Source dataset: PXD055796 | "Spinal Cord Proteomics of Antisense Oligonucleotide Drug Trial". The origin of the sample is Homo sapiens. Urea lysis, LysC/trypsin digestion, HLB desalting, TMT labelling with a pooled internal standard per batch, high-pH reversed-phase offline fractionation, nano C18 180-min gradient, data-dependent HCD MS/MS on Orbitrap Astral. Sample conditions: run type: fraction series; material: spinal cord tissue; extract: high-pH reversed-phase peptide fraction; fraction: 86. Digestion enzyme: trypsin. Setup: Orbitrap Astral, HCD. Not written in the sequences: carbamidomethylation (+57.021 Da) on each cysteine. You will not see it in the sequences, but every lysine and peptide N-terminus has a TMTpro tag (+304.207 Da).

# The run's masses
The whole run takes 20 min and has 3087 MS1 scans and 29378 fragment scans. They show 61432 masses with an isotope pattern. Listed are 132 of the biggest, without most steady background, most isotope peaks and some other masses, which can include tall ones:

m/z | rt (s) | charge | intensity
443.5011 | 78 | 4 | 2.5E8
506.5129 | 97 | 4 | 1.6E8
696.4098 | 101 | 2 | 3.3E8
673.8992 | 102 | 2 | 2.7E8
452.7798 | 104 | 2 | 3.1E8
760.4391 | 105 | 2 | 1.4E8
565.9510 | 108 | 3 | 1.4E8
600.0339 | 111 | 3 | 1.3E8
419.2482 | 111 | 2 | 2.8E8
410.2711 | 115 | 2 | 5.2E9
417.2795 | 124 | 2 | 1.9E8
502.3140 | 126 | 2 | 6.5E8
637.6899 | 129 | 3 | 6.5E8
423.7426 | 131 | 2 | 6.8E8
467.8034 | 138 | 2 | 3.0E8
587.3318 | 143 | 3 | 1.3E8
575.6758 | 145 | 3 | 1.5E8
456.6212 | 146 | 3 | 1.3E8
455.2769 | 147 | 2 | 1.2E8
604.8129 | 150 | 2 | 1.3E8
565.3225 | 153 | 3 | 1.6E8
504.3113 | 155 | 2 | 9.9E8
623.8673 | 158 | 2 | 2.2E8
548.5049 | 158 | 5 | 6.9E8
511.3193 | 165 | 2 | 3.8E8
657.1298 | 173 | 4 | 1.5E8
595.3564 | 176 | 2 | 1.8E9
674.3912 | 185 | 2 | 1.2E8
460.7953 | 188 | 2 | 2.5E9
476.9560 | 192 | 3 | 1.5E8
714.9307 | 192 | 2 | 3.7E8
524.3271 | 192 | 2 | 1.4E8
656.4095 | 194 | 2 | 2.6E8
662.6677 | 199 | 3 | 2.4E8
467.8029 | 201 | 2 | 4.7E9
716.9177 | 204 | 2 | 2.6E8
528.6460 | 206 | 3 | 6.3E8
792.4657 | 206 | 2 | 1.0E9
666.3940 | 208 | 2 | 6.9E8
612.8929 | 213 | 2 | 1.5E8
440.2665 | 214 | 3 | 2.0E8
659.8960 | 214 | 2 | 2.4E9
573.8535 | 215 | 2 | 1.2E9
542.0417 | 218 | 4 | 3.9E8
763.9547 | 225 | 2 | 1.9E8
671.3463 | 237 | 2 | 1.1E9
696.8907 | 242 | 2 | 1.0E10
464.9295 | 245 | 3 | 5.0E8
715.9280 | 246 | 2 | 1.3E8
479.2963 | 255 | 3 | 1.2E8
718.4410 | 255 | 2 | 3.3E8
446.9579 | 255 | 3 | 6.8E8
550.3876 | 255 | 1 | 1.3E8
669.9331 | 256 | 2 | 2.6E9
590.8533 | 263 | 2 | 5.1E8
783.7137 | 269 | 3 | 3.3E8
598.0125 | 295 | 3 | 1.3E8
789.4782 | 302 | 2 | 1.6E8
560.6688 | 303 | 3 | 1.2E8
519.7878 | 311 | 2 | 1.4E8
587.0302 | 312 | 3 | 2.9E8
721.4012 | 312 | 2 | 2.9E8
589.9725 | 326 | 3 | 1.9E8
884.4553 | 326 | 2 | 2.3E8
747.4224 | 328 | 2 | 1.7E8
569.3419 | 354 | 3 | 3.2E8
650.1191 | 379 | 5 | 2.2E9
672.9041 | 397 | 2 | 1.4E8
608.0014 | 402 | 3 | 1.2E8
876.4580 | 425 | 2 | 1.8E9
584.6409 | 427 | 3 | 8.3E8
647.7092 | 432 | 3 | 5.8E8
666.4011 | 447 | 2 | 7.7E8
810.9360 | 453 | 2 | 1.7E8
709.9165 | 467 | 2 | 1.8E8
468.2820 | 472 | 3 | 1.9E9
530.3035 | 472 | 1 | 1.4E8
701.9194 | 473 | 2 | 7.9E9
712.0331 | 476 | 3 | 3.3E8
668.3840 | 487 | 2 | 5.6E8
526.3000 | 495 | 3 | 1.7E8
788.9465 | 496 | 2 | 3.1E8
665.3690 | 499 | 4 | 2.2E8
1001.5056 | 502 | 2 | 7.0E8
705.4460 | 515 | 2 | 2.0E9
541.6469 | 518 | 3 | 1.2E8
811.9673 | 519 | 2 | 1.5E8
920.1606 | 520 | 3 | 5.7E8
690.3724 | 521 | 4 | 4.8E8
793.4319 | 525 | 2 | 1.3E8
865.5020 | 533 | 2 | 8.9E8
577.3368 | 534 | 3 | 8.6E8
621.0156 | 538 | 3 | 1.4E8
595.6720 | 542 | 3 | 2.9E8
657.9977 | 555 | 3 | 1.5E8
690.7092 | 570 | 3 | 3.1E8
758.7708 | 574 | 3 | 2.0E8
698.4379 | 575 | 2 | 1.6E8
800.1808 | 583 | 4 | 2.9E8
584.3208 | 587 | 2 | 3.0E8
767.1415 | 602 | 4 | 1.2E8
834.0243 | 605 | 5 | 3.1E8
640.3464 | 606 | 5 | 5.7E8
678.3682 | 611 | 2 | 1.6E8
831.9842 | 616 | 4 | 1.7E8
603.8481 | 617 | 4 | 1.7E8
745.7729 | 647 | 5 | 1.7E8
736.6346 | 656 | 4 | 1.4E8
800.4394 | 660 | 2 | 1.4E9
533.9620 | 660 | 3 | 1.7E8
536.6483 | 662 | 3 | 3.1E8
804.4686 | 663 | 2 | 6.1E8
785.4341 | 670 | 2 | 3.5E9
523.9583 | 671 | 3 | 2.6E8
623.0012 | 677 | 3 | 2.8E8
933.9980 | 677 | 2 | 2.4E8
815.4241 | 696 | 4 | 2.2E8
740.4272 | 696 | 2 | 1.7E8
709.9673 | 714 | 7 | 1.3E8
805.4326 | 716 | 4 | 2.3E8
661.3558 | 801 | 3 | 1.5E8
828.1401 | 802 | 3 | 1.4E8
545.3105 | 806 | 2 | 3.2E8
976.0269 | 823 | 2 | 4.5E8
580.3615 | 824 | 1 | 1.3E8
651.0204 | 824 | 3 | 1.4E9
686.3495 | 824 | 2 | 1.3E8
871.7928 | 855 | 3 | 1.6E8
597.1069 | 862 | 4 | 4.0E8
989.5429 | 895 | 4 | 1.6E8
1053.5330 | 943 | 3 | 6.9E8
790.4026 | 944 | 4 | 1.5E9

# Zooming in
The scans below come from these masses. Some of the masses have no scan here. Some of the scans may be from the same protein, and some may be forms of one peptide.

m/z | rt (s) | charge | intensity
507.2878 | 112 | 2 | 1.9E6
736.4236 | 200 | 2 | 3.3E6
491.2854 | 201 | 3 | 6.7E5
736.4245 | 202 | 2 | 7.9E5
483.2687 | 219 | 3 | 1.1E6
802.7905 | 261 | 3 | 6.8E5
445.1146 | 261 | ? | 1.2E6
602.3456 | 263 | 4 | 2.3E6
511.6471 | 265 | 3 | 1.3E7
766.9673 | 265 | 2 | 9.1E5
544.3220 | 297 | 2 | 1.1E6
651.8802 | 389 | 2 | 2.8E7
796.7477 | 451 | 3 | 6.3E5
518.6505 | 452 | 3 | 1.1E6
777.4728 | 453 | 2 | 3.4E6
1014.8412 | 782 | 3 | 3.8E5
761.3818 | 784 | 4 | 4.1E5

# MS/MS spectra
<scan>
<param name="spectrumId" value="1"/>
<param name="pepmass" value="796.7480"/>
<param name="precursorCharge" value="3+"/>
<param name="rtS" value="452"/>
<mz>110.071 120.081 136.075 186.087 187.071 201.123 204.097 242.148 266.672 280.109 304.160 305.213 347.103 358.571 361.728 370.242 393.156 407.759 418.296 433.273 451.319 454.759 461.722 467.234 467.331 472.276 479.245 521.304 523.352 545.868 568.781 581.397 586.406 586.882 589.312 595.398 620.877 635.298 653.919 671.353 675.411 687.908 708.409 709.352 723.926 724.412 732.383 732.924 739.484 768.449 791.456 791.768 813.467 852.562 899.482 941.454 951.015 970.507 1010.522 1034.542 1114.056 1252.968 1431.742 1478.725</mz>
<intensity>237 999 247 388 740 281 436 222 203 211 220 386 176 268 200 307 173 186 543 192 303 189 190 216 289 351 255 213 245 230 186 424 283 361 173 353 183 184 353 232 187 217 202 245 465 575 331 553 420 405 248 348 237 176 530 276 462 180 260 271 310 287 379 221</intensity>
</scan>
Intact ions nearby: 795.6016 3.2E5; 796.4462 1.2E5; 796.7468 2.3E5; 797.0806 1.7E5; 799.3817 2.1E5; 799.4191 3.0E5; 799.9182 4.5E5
Interpretation: KPVR[Deamidated]VCDACFNDLQG
Confidence in the match: probable, 90%
Protein: Early endosome antigen 1 (EEA1, Q15075)
Marked peaks:
imm(F) 120.081
y2-H2O 186.087
y2-NH3 187.071
y2 204.097
whole tag 305.213
internal CDA 347.103
b3^2+ 467.331
b4^2+ 545.868
b5-NH3^2+ 586.882
b5^2+ 595.398
b6^2+ 675.411
b7-H2O^2+ 723.926
b7-NH3^2+ 724.412
b7^2+ 732.924
b8^2+ 768.449
b11-NH3^2+ 970.507

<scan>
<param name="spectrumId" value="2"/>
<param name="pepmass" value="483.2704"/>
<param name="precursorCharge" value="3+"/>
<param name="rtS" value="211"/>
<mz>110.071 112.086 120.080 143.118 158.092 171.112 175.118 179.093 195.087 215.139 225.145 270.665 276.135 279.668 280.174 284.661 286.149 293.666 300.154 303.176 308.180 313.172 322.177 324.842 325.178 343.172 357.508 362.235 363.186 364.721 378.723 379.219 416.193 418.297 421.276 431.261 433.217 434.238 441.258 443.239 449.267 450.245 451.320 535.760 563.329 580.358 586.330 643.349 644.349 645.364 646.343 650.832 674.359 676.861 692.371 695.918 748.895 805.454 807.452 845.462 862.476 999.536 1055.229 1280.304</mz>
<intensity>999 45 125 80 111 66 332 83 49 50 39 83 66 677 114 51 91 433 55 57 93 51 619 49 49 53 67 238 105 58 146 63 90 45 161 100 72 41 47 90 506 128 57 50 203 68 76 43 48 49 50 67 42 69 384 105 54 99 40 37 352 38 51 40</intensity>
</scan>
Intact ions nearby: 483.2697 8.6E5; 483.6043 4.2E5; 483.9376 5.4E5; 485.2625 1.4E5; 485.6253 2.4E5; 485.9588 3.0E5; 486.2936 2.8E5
Interpretation: GSHGLEIFQR
Confidence in the match: secure, 99%
Protein: Dickkopf-related protein 1 (DKK1, O94907) (or a close relative)
Marked peaks:
imm(H) 110.071
imm(R-NH3) 112.086
imm(F) 120.080
internal GL-CO 143.118
y1-NH3 158.092
internal GL 171.112
y1 175.118
internal HG 195.087
internal FQ 276.135
b3-H2O^2+ 284.661
y2-NH3 286.149
b3^2+ 293.666
internal GLE 300.154
y2 303.176
b4-H2O^2+ 313.172
b4^2+ 322.177
b1 362.235
b5^2+ 378.723
a2 421.276
b2-H2O 431.261
y3-NH3 433.217
b6-H2O^2+ 434.238
b6^2+ 443.239
b2 449.267
y3 450.245
y4 563.329
b3 586.330
b4 643.349
y5-H2O 674.359
y5 692.371
y6 805.454
y7 862.476
y8 999.536

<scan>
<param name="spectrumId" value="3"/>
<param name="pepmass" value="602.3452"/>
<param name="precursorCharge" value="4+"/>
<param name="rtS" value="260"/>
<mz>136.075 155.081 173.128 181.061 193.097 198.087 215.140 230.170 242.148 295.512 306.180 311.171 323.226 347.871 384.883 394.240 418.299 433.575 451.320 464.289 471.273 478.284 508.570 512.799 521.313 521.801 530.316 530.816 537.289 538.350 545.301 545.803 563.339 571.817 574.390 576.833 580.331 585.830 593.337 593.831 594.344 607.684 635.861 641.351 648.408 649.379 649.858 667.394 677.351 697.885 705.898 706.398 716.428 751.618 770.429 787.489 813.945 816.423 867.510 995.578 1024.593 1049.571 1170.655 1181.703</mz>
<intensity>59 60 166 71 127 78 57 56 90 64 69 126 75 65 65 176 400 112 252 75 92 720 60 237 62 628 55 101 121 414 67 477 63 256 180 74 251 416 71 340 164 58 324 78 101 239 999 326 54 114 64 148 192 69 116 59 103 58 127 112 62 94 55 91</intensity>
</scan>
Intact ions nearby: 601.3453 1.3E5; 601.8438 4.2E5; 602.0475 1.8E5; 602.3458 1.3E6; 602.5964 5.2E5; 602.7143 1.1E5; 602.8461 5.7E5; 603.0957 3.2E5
Interpretation: RPSAAPASQQLQSLESK
Confidence in the match: secure, 99%
Protein: Adhesion G-protein coupled receptor G1 (ADGRG1, Q9Y653)
Marked peaks:
internal QL 242.148
internal AAPA 311.171
b5^2+ 394.240
y1 451.320
b7^2+ 478.284
b8-H2O^2+ 512.799
b8^2+ 521.801
y2 538.350
b9^2+ 585.830
b10-NH3^2+ 641.351
y3-H2O 649.379
b10^2+ 649.858
y3 667.394
b11-NH3^2+ 697.885
b11^2+ 706.398
b4 716.428
b12^2+ 770.429
b13^2+ 813.945
y5 867.510
b8-H2O 1024.593
b9 1170.655

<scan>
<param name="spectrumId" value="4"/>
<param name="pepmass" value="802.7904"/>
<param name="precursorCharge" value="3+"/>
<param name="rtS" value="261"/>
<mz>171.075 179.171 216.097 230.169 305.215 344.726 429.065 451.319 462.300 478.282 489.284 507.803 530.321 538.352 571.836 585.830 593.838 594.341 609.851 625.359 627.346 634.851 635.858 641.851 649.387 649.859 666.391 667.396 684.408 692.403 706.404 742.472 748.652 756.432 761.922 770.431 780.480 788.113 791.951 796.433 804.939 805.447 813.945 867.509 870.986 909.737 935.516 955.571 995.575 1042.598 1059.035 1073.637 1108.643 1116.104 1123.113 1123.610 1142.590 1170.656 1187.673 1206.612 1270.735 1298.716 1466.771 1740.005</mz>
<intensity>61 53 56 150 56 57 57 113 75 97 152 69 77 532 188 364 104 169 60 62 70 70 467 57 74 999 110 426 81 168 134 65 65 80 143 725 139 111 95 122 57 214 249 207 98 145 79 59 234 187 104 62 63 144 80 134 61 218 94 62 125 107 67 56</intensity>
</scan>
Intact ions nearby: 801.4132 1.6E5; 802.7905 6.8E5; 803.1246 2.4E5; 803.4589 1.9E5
The same neutral mass as scan 3, at another charge and at about the same time. Recurring here: that scan's b10^2+, b11^2+, b12^2+, b13^2+, y1, y2, y3 and y5.
Interpretation: RPSAAPASQQLQSLESK
Confidence in the match: secure, 99%
Protein: Adhesion G-protein coupled receptor G1 (ADGRG1, Q9Y653)
Marked peaks:
internal SQ 216.097
whole tag 305.215
y1 451.319
b7^2+ 478.282
y6-H2O^2+ 489.284
y2 538.352
b9^2+ 585.830
y8-H2O^2+ 609.851
y3-H2O 649.387
b10^2+ 649.859
y3 667.396
b11^2+ 706.404
y11^2+ 761.922
b12^2+ 770.431
y4 780.480
b13-H2O^2+ 804.939
b13^2+ 813.945
y5 867.509
b7 955.571
y6 995.575
b8 1042.598
y7 1108.643
b9 1170.656
b10 1298.716

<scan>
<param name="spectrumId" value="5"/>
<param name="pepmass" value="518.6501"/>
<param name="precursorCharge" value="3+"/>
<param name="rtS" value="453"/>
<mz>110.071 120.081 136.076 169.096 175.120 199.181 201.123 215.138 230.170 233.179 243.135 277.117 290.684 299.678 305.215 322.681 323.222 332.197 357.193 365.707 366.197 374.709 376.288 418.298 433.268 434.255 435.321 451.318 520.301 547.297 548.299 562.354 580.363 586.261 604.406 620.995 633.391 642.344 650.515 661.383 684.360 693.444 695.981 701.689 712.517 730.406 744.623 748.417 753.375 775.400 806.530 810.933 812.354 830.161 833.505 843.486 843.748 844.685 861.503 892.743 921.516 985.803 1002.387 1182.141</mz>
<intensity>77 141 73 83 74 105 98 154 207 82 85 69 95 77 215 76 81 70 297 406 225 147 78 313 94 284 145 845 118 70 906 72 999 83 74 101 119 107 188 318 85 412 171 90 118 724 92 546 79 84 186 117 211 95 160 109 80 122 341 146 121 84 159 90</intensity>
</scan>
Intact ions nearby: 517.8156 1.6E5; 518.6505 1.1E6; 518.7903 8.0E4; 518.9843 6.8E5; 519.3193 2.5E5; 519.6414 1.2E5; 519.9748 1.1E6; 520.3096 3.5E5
Interpretation: ENISLLEK
Confidence in the match: secure, 99%
Protein: Early endosome antigen 1 (EEA1, Q15075)
Marked peaks:
internal IS 201.123
internal LE-CO 215.138
internal LE 243.135
y2^2+ 290.684
whole tag 305.215
b1 434.255
y1 451.318
a2 520.301
b2 548.299
y2-H2O 562.354
y2 580.363
a3 633.391
b3 661.383
y3 693.444
b4-H2O 730.406
b4 748.417
y4 806.530
a5 833.505
b5-H2O 843.486
b5 861.503

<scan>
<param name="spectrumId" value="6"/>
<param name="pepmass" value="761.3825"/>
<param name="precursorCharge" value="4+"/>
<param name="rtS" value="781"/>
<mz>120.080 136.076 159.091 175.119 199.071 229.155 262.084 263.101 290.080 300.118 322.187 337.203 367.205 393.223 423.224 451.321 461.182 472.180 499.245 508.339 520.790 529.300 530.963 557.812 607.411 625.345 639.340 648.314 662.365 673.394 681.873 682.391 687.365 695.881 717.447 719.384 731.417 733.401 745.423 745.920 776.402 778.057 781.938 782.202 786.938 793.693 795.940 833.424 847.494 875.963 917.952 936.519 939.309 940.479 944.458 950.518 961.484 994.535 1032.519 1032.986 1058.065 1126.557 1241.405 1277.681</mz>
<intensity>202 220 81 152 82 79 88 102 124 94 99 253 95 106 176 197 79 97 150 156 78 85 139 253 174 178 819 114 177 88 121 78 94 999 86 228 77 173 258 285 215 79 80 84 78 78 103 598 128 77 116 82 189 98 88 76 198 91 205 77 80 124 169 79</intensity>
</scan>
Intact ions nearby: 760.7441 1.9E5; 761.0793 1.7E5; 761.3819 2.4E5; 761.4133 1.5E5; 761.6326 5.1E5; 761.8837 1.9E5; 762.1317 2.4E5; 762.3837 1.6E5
Interpretation: RPN[Deamidated]GDIVGYLVTCEMAQGGGPATAFR
Confidence in the match: secure, 98%
Protein: Integrin beta-4 (ITGB4, P16144)
Marked peaks:
imm(F) 120.080
imm(Y) 136.076
y1 175.119
internal TC 262.084
internal CE 290.080
y2 322.187
b3^2+ 337.203
y3 393.223
b5^2+ 423.224
b7-NH3^2+ 520.790
b7^2+ 529.300
b8^2+ 557.812
b9^2+ 639.340
y6 662.365
b3 673.394
b10-NH3^2+ 687.365
b10^2+ 695.881
y7 719.384
b11^2+ 745.423
b11^2+ 13C 745.920
y8 776.402
b12-H2O^2+ 786.938
b12^2+ 795.940
y9 833.424
b13^2+ 875.963
b14^2+ 940.479
y10-NH3 944.458
y10 961.484
y11 1032.519
b9 1277.681

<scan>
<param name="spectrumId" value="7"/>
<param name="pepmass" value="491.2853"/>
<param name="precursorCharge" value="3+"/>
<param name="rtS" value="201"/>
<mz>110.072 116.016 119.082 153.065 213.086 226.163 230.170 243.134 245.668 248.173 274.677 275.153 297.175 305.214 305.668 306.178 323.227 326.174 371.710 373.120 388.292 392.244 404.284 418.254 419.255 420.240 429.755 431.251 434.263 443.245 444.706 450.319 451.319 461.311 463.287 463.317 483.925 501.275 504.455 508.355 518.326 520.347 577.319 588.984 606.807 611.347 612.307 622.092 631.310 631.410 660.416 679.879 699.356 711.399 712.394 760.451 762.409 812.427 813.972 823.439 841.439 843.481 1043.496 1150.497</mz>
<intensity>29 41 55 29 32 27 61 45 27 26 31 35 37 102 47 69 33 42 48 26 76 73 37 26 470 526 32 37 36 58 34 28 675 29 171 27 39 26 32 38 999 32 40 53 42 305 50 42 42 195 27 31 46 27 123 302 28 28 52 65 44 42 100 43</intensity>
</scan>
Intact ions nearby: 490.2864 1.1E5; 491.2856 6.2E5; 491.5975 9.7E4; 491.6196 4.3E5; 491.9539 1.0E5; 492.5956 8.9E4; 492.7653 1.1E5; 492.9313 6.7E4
Interpretation: NVIETCK
Confidence in the match: secure, 99%
Protein: Sterol-4-alpha-carboxylate 3-dehydrogenase, decarboxylating (NSDHL, Q15738)
Marked peaks:
y1^2+ 226.163
internal IE 243.134
whole tag 305.214
y2^2+ 306.178
b1 419.255
internal VIET 443.245
y1 451.319
b2 518.326
y2 611.347
b3 631.410
y3 712.394
b4 760.451
y4 841.439
b5-H2O 843.481

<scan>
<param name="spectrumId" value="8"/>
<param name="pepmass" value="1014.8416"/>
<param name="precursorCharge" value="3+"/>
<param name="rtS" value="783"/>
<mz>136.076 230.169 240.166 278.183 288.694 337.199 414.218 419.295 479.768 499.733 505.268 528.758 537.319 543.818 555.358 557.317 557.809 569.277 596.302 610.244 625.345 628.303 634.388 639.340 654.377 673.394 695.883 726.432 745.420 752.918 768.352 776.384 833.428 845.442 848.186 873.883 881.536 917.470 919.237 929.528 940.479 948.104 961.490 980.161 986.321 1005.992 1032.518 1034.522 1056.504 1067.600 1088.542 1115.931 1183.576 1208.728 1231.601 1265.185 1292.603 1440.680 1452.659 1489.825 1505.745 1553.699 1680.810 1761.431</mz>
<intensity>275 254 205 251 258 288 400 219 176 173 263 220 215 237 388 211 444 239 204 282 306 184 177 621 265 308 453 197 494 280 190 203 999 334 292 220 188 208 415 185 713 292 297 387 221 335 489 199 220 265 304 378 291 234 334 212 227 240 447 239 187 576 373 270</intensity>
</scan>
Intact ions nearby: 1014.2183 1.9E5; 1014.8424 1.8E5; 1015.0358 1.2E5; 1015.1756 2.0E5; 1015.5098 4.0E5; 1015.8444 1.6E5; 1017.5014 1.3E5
Same neutral mass as scan 6, in a different charge state and at about the same time. The peaks in common include that scan's b8^2+, b9^2+, b10^2+, b11^2+, b14^2+, y9, y10 and y11.
Interpretation: RPN[Deamidated]GDIVGYLVTCEMAQGGGPATAFR
Confidence in the match: secure, 98%
Protein: Integrin beta-4 (ITGB4, P16144)
Marked peaks:
imm(Y) 136.076
b3^2+ 337.199
b5-H2O^2+ 414.218
b6^2+ 479.768
b8^2+ 557.809
b9^2+ 639.340
b3 673.394
b10^2+ 695.883
b11^2+ 745.420
y15-H2O^2+ 768.352
y9 833.428
b5 845.442
b14^2+ 940.479
y10 961.490
b15^2+ 1005.992
y11 1032.518
y13 1292.603
y14 1452.659
b11 1489.825
y15 1553.699

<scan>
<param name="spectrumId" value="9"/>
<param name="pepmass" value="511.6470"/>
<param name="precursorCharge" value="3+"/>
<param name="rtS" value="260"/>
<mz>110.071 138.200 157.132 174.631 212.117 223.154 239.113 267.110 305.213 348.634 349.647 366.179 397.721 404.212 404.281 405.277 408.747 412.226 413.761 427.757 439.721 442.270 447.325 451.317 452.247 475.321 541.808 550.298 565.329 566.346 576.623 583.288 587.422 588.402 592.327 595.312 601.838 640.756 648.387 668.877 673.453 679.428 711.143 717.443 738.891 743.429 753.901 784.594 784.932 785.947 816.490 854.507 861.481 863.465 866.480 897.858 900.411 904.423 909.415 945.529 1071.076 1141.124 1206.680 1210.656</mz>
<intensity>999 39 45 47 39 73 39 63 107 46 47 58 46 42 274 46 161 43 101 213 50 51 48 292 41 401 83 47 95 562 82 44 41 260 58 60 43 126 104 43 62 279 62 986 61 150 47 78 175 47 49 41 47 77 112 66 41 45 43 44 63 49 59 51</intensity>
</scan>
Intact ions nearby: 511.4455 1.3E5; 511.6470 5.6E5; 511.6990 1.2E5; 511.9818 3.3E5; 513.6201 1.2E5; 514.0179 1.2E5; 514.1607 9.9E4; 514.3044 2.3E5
Interpretation: VAIEHLDK
Confidence in the match: secure, 99%
Protein: T-complex protein 1 subunit epsilon (CCT5, P48643)
Marked peaks:
imm(H) 110.071
internal EH-CO 239.113
internal EH 267.110
whole tag 305.213
internal HLD 366.179
b1 404.281
y4^2+ 408.747
b5^2+ 427.757
a2 447.325
y1 451.317
b2 475.321
b7^2+ 541.808
y7^2+ 565.329
y2 566.346
b3 588.402
y3 679.428
b4 717.443
y4 816.490
b5 854.507
y5 945.529

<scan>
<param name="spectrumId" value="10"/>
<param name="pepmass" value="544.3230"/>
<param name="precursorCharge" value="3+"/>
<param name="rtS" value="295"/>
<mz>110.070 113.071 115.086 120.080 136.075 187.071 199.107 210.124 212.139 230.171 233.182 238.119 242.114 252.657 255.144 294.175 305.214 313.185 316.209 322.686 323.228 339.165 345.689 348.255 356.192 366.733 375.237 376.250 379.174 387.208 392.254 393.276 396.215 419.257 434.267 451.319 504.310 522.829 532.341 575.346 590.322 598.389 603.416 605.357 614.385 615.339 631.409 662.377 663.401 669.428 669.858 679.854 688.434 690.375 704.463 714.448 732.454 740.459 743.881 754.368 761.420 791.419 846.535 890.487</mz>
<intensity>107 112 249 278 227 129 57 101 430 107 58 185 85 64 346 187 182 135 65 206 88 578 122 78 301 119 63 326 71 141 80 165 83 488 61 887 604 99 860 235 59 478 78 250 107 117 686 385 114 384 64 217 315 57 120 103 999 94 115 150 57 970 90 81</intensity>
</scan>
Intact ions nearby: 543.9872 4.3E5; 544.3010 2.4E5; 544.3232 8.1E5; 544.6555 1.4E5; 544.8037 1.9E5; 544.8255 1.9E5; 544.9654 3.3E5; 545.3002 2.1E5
Interpretation: AQTGEVAAFK isolated at M+1
Confidence in the match: secure, 99%
Protein: Disco-interacting protein 2 homolog A (DIP2A, Q14689)
Marked peaks:
imm(F) 120.080
whole tag 305.214
a1 348.255
b1 376.250
y1 451.319
b2 504.310
y2 598.389
b3 605.357
b4 662.377
y3 669.428
y4 740.459
b5 791.419
b6 890.487

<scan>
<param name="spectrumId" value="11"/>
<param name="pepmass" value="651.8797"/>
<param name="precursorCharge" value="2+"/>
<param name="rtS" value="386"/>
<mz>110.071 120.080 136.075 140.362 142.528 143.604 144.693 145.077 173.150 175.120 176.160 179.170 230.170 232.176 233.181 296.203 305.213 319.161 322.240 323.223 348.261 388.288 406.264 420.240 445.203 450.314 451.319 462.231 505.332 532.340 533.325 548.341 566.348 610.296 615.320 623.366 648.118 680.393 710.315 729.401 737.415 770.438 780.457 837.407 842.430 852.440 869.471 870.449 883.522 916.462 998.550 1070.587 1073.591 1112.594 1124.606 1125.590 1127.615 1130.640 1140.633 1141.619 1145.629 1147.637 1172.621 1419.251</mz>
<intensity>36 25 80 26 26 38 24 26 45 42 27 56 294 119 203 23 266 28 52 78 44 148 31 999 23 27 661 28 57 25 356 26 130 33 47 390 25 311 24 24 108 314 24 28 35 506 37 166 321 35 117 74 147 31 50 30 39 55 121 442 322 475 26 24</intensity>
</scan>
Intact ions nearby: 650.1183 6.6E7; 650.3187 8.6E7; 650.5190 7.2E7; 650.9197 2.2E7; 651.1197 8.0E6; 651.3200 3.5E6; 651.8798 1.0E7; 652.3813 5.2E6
Interpretation: no reliable match

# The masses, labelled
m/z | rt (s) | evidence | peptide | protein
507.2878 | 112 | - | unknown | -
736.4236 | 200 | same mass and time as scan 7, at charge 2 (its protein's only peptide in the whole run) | NVIETCK | NSDHL (rests on one peptide)
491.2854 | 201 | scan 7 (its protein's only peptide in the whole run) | NVIETCK | NSDHL (rests on one peptide)
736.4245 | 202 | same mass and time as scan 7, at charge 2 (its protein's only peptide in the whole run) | NVIETCK | NSDHL (rests on one peptide)
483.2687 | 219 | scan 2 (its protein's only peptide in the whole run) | GSHGLEIFQR | DKK1 (or a close relative) (rests on one peptide)
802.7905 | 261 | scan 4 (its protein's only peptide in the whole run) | RPSAAPASQQLQSLESK | ADGRG1 (rests on one peptide)
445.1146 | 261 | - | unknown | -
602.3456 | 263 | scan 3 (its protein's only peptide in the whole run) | RPSAAPASQQLQSLESK | ADGRG1 (rests on one peptide)
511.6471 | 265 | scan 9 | VAIEHLDK | CCT5
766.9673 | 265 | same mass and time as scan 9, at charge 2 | VAIEHLDK | CCT5
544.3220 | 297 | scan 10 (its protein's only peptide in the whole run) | AQTGEVAAFK isolated at M+1 | DIP2A (rests on one peptide)
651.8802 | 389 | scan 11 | unknown | -
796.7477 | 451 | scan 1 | KPVR[Deamidated]VCDACFNDLQG | EEA1
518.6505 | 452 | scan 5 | ENISLLEK | EEA1
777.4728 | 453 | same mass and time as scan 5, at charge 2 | ENISLLEK | EEA1
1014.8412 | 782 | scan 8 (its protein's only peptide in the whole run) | RPN[Deamidated]GDIVGYLVTCEMAQGGGPATAFR | ITGB4 (rests on one peptide)
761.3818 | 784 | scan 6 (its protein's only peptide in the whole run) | RPN[Deamidated]GDIVGYLVTCEMAQGGGPATAFR | ITGB4 (rests on one peptide)

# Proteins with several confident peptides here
- Scans 1 and 5: 2 peptides of Early endosome antigen 1 (EEA1, Q15075). These scans cover residues 537-544 and 1397-1411 of its 1411 residues.